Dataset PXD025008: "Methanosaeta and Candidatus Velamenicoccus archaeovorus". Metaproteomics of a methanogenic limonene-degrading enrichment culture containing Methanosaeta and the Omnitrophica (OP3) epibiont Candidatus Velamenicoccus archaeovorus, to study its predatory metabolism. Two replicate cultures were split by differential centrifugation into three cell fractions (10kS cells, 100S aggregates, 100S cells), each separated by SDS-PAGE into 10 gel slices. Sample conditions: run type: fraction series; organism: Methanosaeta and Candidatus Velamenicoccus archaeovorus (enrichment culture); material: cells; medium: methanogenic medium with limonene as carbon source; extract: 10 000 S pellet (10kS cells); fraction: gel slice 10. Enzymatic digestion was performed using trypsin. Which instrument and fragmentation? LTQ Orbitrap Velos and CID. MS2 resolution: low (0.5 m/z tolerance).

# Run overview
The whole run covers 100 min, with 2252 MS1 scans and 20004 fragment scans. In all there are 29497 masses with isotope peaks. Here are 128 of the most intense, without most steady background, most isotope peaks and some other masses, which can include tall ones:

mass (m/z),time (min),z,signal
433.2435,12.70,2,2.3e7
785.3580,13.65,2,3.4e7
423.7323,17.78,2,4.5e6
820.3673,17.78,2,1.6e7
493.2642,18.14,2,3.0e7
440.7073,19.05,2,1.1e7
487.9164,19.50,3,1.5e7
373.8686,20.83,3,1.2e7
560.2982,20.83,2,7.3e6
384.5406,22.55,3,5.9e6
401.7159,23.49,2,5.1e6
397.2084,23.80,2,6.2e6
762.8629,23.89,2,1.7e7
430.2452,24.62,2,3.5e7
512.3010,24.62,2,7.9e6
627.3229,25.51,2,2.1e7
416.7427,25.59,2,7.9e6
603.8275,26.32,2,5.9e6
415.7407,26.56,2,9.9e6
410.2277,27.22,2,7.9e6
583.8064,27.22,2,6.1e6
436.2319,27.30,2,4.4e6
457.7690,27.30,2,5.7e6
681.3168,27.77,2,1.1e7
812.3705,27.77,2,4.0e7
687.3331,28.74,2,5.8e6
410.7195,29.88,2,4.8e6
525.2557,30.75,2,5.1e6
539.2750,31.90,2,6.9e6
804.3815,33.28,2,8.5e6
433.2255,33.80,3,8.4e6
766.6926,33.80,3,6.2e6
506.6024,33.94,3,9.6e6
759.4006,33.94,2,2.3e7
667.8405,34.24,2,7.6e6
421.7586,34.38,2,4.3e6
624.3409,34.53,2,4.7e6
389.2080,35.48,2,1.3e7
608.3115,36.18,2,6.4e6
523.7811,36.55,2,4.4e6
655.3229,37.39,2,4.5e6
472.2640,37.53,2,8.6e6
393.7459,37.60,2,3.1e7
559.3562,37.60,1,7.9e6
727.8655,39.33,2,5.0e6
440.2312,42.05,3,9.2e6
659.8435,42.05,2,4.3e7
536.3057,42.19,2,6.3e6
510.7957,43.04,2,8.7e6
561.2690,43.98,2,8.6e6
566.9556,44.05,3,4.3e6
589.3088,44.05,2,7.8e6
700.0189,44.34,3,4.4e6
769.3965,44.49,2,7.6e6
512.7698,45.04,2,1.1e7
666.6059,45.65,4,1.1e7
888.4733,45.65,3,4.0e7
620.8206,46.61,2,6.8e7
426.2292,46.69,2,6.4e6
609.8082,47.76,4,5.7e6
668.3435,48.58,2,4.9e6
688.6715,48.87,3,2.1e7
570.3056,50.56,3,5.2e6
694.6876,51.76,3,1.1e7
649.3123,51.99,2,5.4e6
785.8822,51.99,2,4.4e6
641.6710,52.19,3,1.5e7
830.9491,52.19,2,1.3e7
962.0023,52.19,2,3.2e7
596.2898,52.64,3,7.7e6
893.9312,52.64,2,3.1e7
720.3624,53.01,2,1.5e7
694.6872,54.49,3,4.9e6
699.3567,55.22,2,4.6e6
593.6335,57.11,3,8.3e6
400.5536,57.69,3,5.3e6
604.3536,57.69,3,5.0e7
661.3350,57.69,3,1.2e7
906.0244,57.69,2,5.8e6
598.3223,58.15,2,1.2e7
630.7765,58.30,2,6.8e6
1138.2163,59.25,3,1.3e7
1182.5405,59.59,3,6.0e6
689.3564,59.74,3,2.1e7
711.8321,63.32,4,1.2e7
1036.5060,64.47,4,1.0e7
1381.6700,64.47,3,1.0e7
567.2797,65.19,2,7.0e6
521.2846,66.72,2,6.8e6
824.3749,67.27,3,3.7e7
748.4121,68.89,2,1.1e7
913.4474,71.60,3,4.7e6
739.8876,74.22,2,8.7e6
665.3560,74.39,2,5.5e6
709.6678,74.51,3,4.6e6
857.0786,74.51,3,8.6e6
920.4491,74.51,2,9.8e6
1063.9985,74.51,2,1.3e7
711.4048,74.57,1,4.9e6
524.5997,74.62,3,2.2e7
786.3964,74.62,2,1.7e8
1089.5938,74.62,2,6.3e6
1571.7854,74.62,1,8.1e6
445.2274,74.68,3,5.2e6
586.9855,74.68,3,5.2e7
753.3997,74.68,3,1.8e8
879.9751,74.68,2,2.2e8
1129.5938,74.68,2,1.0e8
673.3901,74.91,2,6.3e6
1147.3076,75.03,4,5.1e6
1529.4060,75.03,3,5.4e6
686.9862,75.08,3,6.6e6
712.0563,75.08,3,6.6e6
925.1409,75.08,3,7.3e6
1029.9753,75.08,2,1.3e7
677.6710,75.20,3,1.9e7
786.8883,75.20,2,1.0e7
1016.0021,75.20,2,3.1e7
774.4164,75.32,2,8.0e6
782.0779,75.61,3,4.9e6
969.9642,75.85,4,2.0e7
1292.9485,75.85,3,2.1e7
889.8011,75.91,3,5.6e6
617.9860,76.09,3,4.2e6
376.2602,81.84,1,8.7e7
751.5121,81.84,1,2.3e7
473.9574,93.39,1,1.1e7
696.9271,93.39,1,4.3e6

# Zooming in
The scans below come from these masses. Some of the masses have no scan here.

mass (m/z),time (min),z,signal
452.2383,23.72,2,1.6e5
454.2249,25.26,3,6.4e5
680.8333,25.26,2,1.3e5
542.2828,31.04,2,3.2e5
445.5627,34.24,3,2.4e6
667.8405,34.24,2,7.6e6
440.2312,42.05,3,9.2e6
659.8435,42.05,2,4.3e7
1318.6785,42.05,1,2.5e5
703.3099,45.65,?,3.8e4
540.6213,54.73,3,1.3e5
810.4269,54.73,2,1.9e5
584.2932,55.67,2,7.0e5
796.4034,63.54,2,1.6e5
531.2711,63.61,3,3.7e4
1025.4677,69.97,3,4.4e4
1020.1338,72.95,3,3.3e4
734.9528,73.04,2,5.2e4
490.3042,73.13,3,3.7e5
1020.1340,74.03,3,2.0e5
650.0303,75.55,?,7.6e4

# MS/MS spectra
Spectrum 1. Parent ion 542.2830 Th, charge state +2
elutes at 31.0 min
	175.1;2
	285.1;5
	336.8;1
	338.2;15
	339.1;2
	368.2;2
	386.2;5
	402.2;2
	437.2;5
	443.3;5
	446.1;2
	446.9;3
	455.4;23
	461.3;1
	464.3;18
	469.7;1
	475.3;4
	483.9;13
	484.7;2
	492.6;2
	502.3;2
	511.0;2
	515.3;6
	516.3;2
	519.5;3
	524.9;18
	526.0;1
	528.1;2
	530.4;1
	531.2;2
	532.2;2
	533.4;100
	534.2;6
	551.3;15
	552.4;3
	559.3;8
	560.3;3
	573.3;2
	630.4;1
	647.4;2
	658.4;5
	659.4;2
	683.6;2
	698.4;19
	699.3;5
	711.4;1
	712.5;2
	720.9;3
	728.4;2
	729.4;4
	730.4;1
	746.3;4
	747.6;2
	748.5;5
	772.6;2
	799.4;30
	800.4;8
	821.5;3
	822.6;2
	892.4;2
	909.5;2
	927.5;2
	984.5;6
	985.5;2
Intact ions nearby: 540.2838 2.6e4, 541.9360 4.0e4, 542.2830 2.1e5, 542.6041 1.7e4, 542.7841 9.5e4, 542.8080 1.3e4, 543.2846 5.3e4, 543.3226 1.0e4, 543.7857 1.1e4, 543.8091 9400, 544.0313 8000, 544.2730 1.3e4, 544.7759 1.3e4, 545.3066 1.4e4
Fragment assignments:
y1 +R 175.1
y2 +Y 338.2
y3 +V 437.2
y4 +N 551.3
y5 +F 698.4
y6 +T 799.4
y7 +Q 927.5
y7 2+ 464.3
y8 +G 984.5
b3 +VGQ 285.1
b4 +T 386.2
b7 +FNV 746.3
y7-H2O 2+ 455.4
y8-H2O 2+ 483.9
b4-H2O 368.2
b5-H2O 515.3
b7-H2O 728.4
b7-NH3 729.4
precursor-H2O 2+ 533.4
y4 M+1 552.4
y5 M+1 699.3
b7-NH3 M+1 730.4
y6 M+1 800.4
y8 M+1 985.5
Leading candidate: VGQTFNVYR
Confidence: high
Close rivals: none

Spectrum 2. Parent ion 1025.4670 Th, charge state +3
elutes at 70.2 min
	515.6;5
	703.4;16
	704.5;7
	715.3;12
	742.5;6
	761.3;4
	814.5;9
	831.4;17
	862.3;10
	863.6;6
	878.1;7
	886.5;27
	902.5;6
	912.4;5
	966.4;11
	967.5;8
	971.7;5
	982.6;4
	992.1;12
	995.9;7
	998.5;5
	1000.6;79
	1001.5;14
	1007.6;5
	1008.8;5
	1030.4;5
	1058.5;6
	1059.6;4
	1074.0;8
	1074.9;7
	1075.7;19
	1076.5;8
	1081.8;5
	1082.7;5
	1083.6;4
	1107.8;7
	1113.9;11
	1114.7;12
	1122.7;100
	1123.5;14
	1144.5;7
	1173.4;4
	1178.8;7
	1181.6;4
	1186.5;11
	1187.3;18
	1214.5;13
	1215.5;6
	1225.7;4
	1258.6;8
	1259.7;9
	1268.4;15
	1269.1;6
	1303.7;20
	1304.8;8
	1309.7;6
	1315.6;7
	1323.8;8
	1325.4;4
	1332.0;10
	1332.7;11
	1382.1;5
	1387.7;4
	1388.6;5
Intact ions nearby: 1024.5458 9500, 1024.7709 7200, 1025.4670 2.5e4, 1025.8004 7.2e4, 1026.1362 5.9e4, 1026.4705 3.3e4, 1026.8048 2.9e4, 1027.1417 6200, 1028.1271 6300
Fragment assignments:
y5 715.3
y6 +F 862.3
y8 +PA 1030.4
y9 +N 1144.5
y10 +N 1258.6
y15 2+ 886.5
y17 2+ +PM 1000.6
y18 2+ +F 1074.0
y19 2+ +P 1122.7
y20 2+ +Q 1186.5
y21 2+ +Y 1268.4
y22 2+ +Q 1332.0
b6 703.4
b7 +Q 831.4
b9 +PF 1075.7
b11 +PM 1303.7
b17 2+ 966.4
b7-NH3 814.5
b6 M+1 704.5
b9 M+1 1076.5
b11 M+1 1304.8
Leading candidate: NVVVQYQPFPMPSSLENNPAFM(+15.99)M(+15.99)DMR
Confidence: very low
Close rivals: NVVVQYQPFPMPSSLENNPAFMM(+15.99)DM(+15.99)R - very low; NVVVQYQPFPMPSSLENNPAFM(+15.99)MDM(+15.99)R - very low
Localization is not certain.

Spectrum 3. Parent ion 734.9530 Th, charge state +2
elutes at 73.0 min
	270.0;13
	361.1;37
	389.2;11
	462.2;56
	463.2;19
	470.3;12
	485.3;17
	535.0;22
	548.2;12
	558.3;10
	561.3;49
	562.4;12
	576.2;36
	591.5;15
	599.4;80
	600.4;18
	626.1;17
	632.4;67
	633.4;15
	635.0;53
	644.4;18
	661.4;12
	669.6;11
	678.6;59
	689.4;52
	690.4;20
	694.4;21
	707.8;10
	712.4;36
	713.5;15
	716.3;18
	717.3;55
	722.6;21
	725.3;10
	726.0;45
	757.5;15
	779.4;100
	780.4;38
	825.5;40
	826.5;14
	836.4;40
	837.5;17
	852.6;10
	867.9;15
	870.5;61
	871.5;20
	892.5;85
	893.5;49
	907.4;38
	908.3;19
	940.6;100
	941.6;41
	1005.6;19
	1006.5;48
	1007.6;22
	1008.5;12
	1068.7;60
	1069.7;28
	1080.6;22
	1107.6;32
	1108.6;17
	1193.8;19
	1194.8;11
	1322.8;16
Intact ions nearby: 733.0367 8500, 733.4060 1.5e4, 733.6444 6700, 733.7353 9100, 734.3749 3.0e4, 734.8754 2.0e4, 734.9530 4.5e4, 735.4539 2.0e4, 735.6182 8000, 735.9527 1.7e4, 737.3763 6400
Fragment assignments:
y3 +LEK 389.2
y5 +PL 599.4
y6 +L 712.4
y7 +L 825.5
y8 +D 940.6
y9 +K 1068.7
y9 2+ 535.0
y10 2+ +I 591.5
y11 2+ +S 635.0
y12 2+ +S 678.6
b6 644.4
b7 +L 757.5
b8 +L 870.5
b10 +PL 1080.6
b11 +L 1193.8
b12 +E 1322.8
y4-NH3 485.3
y11-H2O 2+ 626.1
b3-H2O 270.0
b8-H2O 852.6
precursor-H2O 2+ 726.0
y5 M+1 600.4
y6 M+1 713.5
y7 M+1 826.5
b8 M+1 871.5
y8 M+1 941.6
y9 M+1 1069.7
b11 M+1 1194.8
Leading candidate: ISSIKDLLPLLEK
Confidence: high
Close rivals: none

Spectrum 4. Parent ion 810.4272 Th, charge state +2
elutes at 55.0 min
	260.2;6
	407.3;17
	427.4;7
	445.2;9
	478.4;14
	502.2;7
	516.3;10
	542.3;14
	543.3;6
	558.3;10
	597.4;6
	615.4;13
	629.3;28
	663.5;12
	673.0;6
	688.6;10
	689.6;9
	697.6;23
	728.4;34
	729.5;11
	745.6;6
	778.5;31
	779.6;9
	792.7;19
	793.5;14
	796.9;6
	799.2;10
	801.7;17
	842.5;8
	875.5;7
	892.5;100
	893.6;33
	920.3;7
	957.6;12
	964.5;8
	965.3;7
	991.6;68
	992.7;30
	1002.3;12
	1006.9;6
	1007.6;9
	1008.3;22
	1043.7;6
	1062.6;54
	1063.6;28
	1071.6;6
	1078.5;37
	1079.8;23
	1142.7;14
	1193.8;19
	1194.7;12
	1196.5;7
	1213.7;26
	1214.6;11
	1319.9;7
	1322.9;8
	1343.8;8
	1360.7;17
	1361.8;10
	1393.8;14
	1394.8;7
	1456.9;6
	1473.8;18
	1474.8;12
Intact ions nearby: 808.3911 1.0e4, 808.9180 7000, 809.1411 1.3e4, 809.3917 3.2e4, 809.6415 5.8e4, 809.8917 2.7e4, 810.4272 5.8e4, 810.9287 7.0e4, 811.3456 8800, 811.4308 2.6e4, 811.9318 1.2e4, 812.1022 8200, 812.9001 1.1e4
Fragment assignments:
y2 +LK 260.2
y3 +F 407.3
y4 +A 478.4
y6 +NA 663.5
y7 +D 778.5
y8 +N 892.5
y9 +V 991.6
y10 +A 1062.6
y11 +M 1193.8
y11 2+ 597.4
y12 +E 1322.9
y13 +A 1393.8
y13 2+ 697.6
b4 427.4
b5 +M 558.3
b6 +A 629.3
b7 +V 728.4
b8 +N 842.5
b9 +D 957.6
b10 +N 1071.6
b11 +A 1142.7
b12 +A 1213.7
b13 +F 1360.7
b14 +L 1473.8
y8-NH3 875.5
y13-H2O 2+ 688.6
b12-NH3 1196.5
b13-NH3 1343.8
b14-NH3 1456.9
precursor-H2O 2+ 801.7
b7 M+1 729.5
y7 M+1 779.6
y8 M+1 893.6
y9 M+1 992.7
y10 M+1 1063.6
y11 M+1 1194.7
b12 M+1 1214.6
b13 M+1 1361.8
y13 M+1 1394.8
b14 M+1 1474.8
Leading candidate: IIAEMAVNDNAAFLK
Confidence: high
Close rivals: none

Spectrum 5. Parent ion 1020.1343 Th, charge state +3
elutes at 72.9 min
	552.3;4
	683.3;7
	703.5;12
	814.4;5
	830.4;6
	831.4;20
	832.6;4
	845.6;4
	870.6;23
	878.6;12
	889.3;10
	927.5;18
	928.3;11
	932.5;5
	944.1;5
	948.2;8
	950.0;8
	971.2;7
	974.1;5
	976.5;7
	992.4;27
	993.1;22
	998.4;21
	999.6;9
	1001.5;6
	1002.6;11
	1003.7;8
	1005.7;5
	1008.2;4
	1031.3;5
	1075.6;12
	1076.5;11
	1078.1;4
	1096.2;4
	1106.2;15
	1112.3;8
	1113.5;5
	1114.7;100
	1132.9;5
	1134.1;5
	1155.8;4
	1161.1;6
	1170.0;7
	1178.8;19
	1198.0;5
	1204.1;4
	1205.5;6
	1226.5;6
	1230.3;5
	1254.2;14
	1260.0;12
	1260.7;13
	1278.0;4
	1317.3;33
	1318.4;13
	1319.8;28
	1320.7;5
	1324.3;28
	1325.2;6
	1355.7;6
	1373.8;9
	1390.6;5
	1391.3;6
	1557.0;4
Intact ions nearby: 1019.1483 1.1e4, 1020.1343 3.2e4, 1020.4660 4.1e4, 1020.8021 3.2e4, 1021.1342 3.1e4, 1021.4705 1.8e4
Fragment assignments:
y4 552.3
y5 +M 683.3
y6 +F 830.4
y8 +PA 998.4
y9 +N 1112.3
y10 +N 1226.5
y11 +E 1355.7
y15 2+ 870.6
y16 2+ +M(+15.99) 944.1
y17 2+ +P 992.4
y19 2+ +PF 1114.7
y20 2+ +Q 1178.8
y21 2+ +Y 1260.0
y22 2+ +Q 1324.3
y23 2+ +V 1373.8
b6 703.5
b7 +Q 831.4
b9 +PF 1075.6
b17 2+ 974.1
b22 2+ 1254.2
b7-NH3 814.4
b20-H2O 2+ or y19-NH3 2+ 1106.2
b11 or b23 2+ 1319.8
b7 M+1 832.6
y8 M+1 999.6
y9 M+1 1113.5
Leading candidate: NVVVQYQPFPM(+15.99)PSSLENNPAFMMDMR
Confidence: high
Close rivals: none

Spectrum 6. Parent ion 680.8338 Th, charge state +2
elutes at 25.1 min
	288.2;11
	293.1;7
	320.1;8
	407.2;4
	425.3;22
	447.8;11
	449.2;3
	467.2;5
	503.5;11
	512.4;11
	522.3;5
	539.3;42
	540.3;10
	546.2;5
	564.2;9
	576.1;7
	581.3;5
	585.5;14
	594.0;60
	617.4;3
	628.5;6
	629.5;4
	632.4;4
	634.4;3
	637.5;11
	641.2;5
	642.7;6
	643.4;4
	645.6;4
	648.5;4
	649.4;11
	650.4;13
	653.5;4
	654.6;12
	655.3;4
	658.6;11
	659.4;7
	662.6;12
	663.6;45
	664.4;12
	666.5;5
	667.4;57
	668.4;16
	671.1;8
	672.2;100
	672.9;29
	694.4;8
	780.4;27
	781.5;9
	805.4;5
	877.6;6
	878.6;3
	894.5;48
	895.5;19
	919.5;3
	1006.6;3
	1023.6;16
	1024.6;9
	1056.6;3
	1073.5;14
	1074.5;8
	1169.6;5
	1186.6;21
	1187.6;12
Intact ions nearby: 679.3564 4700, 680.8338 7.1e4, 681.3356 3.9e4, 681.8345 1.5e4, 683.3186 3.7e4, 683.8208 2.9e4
Fragment assignments:
y2 +IR 288.2
y3 +H 425.3
y4 +N 539.3
y5 +Q 667.4
y6 +L 780.4
y7 +N 894.5
y7 2+ 447.8
y8 +E 1023.6
y8 2+ 512.4
y10 2+ +SY 637.5
b4 467.2
b5 +N 581.3
b6 +L 694.4
b9 +QNH 1073.5
y3-H2O 407.2
y4-NH3 522.3
y5-H2O 649.4
y5-NH3 650.4
y7-NH3 877.6
y8-NH3 1006.6
y8-H2O 2+ 503.5
b3-H2O 320.1
b4-H2O 449.2
b5-NH3 564.2
b7-NH3 805.4
b8-NH3 919.5
b9-NH3 1056.6
y9 2+ or b10 2+ 594.0
y9 or b10 1186.6
precursor-H2O 2+ 672.2
y4 M+1 540.3
y5 M+1 668.4
y6 M+1 781.5
y7-NH3 M+1 878.6
y7 M+1 895.5
y8 M+1 1024.6
b9 M+1 1074.5
Leading candidate: SSYENLQNHIR
Confidence: high
Close rivals: none

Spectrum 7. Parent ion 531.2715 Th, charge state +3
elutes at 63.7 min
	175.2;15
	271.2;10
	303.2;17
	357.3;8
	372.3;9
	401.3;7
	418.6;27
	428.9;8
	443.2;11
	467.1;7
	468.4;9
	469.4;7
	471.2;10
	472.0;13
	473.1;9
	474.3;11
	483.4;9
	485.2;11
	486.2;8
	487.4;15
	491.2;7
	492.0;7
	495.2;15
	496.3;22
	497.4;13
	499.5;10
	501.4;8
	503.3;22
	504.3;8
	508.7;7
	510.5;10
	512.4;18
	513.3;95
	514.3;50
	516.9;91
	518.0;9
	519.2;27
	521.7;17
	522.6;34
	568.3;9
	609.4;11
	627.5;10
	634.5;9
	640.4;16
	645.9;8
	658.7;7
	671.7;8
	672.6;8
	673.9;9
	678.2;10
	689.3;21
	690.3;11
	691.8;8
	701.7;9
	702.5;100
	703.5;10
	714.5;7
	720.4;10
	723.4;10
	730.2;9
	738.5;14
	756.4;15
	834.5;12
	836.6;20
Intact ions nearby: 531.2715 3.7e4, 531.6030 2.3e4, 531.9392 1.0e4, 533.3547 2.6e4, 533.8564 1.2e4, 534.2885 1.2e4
Fragment assignments:
y4 503.3
y5 +W 689.3
y6 +F 836.6
y6 2+ 418.6
y7 2+ +E 483.4
y11 2+ 702.5
b6 627.5
b7 +E 756.4
b12 2+ 723.4
b5-H2O 496.3
b12-H2O 2+ 714.5
b10 2+ or b6-H2O 609.4
y4 M+1 504.3
y5 M+1 690.3
Leading candidate: STPVELEFWQVEK
Confidence: high
Close rivals: none

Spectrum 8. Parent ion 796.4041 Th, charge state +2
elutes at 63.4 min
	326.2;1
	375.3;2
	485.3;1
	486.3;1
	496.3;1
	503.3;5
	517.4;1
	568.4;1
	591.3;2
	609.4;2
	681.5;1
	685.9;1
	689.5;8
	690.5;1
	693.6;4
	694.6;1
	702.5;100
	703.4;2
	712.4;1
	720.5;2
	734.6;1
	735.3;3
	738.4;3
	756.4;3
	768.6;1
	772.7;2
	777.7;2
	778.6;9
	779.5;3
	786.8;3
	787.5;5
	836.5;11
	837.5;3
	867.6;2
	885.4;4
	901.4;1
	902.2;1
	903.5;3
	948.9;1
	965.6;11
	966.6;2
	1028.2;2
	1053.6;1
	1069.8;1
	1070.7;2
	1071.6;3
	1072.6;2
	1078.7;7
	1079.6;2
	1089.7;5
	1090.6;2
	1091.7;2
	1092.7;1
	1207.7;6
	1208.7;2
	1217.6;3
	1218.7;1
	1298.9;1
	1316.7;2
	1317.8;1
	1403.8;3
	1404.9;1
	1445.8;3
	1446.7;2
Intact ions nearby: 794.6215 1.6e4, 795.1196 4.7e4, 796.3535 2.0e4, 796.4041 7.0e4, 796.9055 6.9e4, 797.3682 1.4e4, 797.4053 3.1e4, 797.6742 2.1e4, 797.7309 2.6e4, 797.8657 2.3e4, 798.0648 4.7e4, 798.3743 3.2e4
The same neutral mass as scan 7, at another charge and at about the same time. Recurring here: scan 7's b7, y4, y5, y6 and y11 2+.
Fragment assignments:
y3 +VEK 375.3
y4 +Q 503.3
y5 +W 689.5
y6 +F 836.5
y7 +E 965.6
y8 +L 1078.7
y9 +E 1207.7
y11 +PV 1403.8
y11 2+ 702.5
b7 756.4
b8 +F 903.5
b9 +W 1089.7
b10 +Q 1217.6
b11 +V 1316.7
b12 +E 1445.8
b6-H2O 609.4
b7-H2O 738.4
b8-H2O 885.4
b9-H2O 1071.6
precursor-H2O 2+ 787.5
y5 M+1 690.5
y6 M+1 837.5
y7 M+1 966.6
b9-H2O M+1 1072.6
y8 M+1 1079.6
b9 M+1 1090.6
y9 M+1 1208.7
b10 M+1 1218.7
b11 M+1 1317.8
y11 M+1 1404.9
b12 M+1 1446.7
Leading candidate: STPVELEFWQVEK
Confidence: high
Close rivals: none

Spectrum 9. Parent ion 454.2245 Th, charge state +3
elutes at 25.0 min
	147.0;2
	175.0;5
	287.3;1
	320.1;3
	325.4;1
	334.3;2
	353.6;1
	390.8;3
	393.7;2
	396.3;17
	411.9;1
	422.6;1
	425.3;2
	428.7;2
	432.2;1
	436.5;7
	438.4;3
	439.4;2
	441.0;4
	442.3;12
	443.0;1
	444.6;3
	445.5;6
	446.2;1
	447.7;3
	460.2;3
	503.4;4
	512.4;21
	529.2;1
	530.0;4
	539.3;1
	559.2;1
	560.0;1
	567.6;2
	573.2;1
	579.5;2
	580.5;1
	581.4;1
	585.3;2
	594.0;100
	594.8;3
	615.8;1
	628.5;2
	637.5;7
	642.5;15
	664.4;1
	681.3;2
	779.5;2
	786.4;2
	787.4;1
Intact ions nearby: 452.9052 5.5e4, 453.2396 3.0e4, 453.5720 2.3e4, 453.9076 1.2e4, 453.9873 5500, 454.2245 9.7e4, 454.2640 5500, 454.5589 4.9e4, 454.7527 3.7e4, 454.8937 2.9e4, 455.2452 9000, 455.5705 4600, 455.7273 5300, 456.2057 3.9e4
Same neutral mass as scan 6, in a different charge state and at about the same time. Shared peaks include scan 6's y3, y7 2+, y8 2+ and y10 2+.
Fragment assignments:
y3 +HIR 425.3
y6 2+ +LQN 390.8
y7 2+ +N 447.7
y8 2+ +E 512.4
y9 3+ +Y 396.3
y10 2+ +S 637.5
b3-H2O 320.1
a2 147.0
y9 2+ or b10 2+ 594.0
Leading candidate: SSYENLQNHIR
Confidence: high
Close rivals: none

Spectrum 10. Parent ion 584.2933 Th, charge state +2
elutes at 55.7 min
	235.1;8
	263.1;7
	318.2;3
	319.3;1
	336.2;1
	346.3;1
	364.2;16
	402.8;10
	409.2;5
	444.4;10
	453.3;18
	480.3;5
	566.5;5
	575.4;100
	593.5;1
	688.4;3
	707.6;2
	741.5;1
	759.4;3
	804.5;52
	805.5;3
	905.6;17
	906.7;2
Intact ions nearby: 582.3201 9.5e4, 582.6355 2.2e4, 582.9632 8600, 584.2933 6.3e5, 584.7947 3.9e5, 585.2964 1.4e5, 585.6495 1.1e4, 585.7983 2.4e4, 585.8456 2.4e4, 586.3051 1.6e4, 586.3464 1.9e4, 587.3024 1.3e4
Fragment assignments:
y3 +SFR 409.2
y4 +A 480.3
y5 +L 593.5
y7 +PN 804.5
y7 2+ 402.8
y8 +T 905.6
y8 2+ 453.3
b2 +DF 263.1
b3 +T 364.2
b6 +PNL 688.4
b7 +A 759.4
y8-H2O 2+ 444.4
b3-H2O 346.3
b7-H2O 741.5
a2 235.1
a3 336.2
y7 M+1 805.5
y8 M+1 906.7
Leading candidate: DFTPNLASFR
Confidence: high
Close rivals: none

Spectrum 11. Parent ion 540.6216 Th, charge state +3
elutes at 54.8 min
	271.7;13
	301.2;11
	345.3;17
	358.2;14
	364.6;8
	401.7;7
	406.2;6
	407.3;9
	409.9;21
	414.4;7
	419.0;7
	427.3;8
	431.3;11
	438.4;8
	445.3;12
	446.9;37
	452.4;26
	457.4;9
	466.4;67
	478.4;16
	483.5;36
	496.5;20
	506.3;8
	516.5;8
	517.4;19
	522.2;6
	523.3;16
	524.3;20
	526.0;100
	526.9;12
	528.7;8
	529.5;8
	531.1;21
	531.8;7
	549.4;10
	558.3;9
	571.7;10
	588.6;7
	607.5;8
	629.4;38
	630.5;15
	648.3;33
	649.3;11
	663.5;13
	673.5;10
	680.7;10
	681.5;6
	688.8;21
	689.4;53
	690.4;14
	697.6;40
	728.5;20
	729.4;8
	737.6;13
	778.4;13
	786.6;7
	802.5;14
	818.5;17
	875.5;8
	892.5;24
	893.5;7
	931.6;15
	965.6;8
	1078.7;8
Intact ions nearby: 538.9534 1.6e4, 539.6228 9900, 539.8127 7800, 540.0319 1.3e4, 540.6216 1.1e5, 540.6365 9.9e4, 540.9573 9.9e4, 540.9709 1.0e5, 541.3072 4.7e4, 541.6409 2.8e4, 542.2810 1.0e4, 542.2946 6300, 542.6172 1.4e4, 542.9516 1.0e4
Same neutral mass as scan 4, at another charge and at about the same time. Shared peaks include that scan's b5, b6, y3, y4, y6, y7, y8 and y13 2+.
Fragment assignments:
y3 +FLK 407.3
y4 +A 478.4
y5 +A 549.4
y6 +N 663.5
y7 +D 778.4
y8 +N 892.5
y8 2+ 446.9
y9 2+ +V 496.5
y10 2+ +A 531.8
y13 2+ +AEM 697.6
b4 427.3
b5 +M 558.3
b6 +A 629.4
b7 2+ +V 364.6
b11 2+ 571.7
b12 2+ +A 607.5
b13 2+ +F 680.7
b14 2+ +L 737.6
b7 or b14-H2O 2+ 728.5
b6 M+1 630.5
y8 M+1 893.5
Leading candidate: IIAEMAVNDNAAFLK
Confidence: high
Close rivals: none

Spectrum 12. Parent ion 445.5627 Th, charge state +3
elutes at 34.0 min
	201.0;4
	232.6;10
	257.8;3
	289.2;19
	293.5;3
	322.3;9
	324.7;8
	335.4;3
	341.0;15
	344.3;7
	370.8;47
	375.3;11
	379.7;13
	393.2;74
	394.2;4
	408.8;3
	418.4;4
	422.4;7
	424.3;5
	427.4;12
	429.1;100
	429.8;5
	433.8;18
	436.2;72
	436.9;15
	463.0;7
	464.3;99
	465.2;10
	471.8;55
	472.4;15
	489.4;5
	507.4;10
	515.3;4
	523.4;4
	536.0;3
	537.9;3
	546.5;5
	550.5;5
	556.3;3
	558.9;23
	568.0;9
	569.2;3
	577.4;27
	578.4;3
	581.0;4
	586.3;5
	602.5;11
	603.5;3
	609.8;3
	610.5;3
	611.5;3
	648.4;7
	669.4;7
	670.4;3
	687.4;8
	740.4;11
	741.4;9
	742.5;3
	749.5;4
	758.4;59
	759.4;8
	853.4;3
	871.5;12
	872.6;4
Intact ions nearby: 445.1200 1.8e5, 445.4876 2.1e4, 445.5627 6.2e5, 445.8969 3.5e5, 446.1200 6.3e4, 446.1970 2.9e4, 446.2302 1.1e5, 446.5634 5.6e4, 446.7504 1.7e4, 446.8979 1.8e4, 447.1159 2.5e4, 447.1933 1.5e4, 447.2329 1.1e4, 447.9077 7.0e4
Fragment assignments:
y2 +M(+15.99)R 322.3
y3 +A 393.2
y4 +A 464.3
y4 2+ 232.6
y5 +I 577.4
y5 2+ 289.2
y6 +A 648.4
y6 2+ 324.7
y7 +T 749.5
y11 2+ 568.0
y12 2+ +S 611.5
b5 515.3
b6 +A 586.3
b7 +T 687.4
b7 2+ 344.3
b8 +A 758.4
b8 2+ 379.7
b9 +I 871.5
b9 2+ 436.2
b10 2+ +A 471.8
b11 2+ +A 507.4
y11-H2O 2+ 558.9
y12-H2O 2+ 602.5
b7-H2O 669.4
b8-H2O 740.4
b8-H2O 2+ 370.8
b9-H2O 853.4
b9-H2O 2+ 427.4
y7 2+ or y3-H2O 375.3
y3 M+1 394.2
y4 M+1 465.2
y5 M+1 578.4
b7-H2O M+1 670.4
b8 M+1 759.4
b9 M+1 872.6
Leading candidate: LSANEATAIAAM(+15.99)R
Confidence: high
Close rivals: none

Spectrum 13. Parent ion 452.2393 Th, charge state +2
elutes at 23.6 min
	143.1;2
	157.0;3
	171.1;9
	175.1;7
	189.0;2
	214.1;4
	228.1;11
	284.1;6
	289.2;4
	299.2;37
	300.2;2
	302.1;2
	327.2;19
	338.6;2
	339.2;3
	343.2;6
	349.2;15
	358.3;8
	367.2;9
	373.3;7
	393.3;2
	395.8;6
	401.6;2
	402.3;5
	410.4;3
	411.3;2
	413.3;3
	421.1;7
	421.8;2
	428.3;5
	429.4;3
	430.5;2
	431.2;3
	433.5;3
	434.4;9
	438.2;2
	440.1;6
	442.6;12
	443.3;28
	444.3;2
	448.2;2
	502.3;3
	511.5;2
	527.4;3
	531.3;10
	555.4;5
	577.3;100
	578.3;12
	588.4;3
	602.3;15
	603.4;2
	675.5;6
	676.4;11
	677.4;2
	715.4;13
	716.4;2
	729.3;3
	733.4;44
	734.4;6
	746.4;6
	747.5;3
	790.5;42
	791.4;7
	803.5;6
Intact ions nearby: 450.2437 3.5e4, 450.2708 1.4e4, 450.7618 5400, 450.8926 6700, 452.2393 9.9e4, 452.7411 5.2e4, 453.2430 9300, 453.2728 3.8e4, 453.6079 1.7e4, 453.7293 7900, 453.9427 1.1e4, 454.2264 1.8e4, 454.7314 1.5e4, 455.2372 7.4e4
Fragment assignments:
y1 +R 175.1
y2 +C(+71.04) 349.2
y3 +V 448.2
y4 +E 577.3
y4 2+ 289.2
y5 +V 676.4
y6 +G 733.4
y6 2+ 367.2
y7 +G 790.5
b2 +IG 171.1
b3 +G 228.1
b4 +V 327.2
b6 +EV 555.4
b7 +C(+71.04) 729.3
y3-NH3 431.2
y6-H2O 715.4
b5-H2O 438.2
a2 143.1
a4 299.2
a5 428.3
a6 527.4
precursor-H2O 2+ 443.3
y4 M+1 578.3
y5 M+1 677.4
y6 M+1 734.4
y7 M+1 791.4
Leading candidate: IGGVEVC(+71.04)R
Confidence: high
Close rivals: none

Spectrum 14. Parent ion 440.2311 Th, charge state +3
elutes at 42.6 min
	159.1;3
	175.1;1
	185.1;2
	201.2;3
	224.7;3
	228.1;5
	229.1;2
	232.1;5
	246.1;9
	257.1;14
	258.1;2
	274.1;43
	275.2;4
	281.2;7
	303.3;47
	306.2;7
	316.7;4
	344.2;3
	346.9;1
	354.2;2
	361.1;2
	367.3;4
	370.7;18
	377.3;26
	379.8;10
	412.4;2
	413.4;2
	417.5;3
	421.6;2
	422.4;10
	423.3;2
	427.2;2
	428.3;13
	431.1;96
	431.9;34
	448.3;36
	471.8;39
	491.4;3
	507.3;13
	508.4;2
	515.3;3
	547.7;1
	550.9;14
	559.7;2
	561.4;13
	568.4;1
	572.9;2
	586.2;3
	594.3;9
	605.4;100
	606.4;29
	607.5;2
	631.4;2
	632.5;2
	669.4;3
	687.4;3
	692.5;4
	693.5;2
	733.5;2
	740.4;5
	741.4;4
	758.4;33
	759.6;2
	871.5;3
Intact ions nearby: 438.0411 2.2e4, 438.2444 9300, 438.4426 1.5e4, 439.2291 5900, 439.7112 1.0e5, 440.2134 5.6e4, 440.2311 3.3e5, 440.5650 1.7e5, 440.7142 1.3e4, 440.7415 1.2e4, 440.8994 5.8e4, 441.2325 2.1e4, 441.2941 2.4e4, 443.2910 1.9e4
Relative to scan 12, the neutral mass is about 15.99 Da lighter. Recurring here: scan 12's b5, b7, b7 2+, b8, b8 2+, b9, b10 2+ and b11 2+. Moved by the same mass, divided by the ion's charge: that scan's y2 to 306.2, y3 to 377.3, y4 to 448.3, y4 2+ to 224.7, y5 to 561.4.
Fragment assignments:
y2 +MR 306.2
y3 +A 377.3
y4 +A 448.3
y4 2+ 224.7
y5 +I 561.4
y5 2+ 281.2
y6 +A 632.5
y6 2+ 316.7
y7 +T 733.5
y7 2+ 367.3
b2 +LS 201.2
b5 +ANE 515.3
b7 +AT 687.4
b7 2+ 344.2
b8 +A 758.4
b8 2+ 379.8
b9 +I 871.5
b10 2+ +A 471.8
b11 2+ +A 507.3
b12 2+ +M 572.9
y11-H2O 2+ 550.9
y12-H2O 2+ 594.3
b7-H2O 669.4
b8-H2O 740.4
b8-H2O 2+ 370.7
b8 M+1 759.6
Leading candidate: LSANEATAIAAMR
Confidence: high
Close rivals: none

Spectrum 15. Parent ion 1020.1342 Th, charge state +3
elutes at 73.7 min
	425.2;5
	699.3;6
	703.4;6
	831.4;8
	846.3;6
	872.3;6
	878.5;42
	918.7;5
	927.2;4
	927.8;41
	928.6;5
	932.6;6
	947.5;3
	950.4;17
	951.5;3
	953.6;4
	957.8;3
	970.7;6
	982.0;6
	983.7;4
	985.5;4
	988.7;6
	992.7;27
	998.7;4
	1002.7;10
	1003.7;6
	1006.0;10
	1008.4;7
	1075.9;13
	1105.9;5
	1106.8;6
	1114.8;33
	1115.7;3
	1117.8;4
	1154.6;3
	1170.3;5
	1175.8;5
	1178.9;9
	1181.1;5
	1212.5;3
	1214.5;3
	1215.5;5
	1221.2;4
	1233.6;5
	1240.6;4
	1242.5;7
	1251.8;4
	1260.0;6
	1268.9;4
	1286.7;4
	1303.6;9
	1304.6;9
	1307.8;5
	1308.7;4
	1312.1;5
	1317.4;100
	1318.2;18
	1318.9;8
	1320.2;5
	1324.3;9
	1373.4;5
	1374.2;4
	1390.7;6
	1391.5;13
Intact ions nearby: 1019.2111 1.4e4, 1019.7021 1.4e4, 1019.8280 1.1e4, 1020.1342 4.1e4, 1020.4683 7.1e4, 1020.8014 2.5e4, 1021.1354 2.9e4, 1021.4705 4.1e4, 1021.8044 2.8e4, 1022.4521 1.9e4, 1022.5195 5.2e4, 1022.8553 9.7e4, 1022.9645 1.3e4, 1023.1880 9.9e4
Fragment assignments:
y5 699.3
y6 +F 846.3
y10 1242.5
y15 2+ 878.5
y17 2+ +PM 992.7
y19 2+ +PF 1114.8
y20 2+ +Q 1178.9
y21 2+ +Y 1260.0
y22 2+ +Q 1324.3
b6 703.4
b7 +Q 831.4
b11 1303.6
b10-H2O 1154.6
b11 M+1 1304.6
Leading candidate: NVVVQYQPFPMPSSLENNPAFMM(+15.99)DMR
Confidence: very low
Close rivals: NVVVQYQPFPMPSSLENNPAFM(+15.99)MDMR - very low; NVVVQYQPFPMPSSLENNPAFMMDM(+15.99)R - very low
Localization is not certain.

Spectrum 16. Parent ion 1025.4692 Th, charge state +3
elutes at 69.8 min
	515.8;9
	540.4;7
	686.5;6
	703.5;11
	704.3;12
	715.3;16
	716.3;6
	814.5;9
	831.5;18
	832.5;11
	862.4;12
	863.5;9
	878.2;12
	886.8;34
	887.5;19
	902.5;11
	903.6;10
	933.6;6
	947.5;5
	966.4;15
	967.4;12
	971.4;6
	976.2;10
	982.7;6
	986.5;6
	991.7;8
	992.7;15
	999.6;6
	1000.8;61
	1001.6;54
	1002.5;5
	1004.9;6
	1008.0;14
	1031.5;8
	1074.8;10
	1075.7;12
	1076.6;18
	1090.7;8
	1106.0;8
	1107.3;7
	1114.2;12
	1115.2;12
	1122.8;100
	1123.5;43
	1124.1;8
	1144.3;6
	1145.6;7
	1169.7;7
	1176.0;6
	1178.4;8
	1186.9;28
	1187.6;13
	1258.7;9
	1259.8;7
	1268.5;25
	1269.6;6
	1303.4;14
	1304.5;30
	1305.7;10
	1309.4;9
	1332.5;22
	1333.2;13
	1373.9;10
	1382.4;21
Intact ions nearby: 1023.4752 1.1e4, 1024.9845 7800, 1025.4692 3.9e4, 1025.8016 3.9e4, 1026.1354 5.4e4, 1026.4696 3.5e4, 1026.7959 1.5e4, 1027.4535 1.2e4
Fragment assignments:
y5 715.3
y6 +F 862.4
y7 +A 933.6
y8 2+ +P 515.8
y9 +N 1144.3
y10 +N 1258.7
y15 2+ 886.8
y17 2+ +PM 1000.8
y19 2+ +PF 1122.8
y20 2+ +Q 1186.9
y21 2+ +Y 1268.5
y22 2+ +Q 1332.5
b5 540.4
b6 +Y 703.5
b7 +Q 831.5
b9 +PF 1075.7
b17 2+ 966.4
b20 2+ +NPA 1107.3
b6-NH3 686.5
b7-NH3 814.5
y5 M+1 716.3
b7 M+1 832.5
y10 M+1 1259.8
Leading candidate: NVVVQYQPFPMPSSLENNPAFM(+15.99)M(+15.99)DMR
Confidence: very low
Close rivals: NVVVQYQPFPMPSSLENNPAFMM(+15.99)DM(+15.99)R - very low; NVVVQYQPFPMPSSLENNPAFM(+15.99)MDM(+15.99)R - very low
Localization is not certain.

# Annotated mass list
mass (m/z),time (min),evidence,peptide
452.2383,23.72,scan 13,IGGVEVC(+71.04)R
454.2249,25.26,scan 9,SSYENLQNHIR
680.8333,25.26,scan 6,SSYENLQNHIR
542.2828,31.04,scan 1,VGQTFNVYR
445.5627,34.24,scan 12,LSANEATAIAAM(+15.99)R
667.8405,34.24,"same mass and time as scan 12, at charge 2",LSANEATAIAAM(+15.99)R
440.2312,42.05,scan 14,LSANEATAIAAMR
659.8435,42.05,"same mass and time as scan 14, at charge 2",LSANEATAIAAMR
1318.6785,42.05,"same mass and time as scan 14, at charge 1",LSANEATAIAAMR
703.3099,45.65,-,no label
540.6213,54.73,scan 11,IIAEMAVNDNAAFLK
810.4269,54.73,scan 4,IIAEMAVNDNAAFLK
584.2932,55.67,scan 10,DFTPNLASFR
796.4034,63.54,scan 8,STPVELEFWQVEK
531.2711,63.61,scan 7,STPVELEFWQVEK
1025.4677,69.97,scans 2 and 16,NVVVQYQPFPMPSSLENNPAFM(+15.99)M(+15.99)DMR (site uncertain)
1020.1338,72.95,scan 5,NVVVQYQPFPM(+15.99)PSSLENNPAFMMDMR
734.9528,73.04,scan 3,ISSIKDLLPLLEK
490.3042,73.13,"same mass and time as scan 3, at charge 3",ISSIKDLLPLLEK
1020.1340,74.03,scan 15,NVVVQYQPFPMPSSLENNPAFMM(+15.99)DMR (site uncertain)
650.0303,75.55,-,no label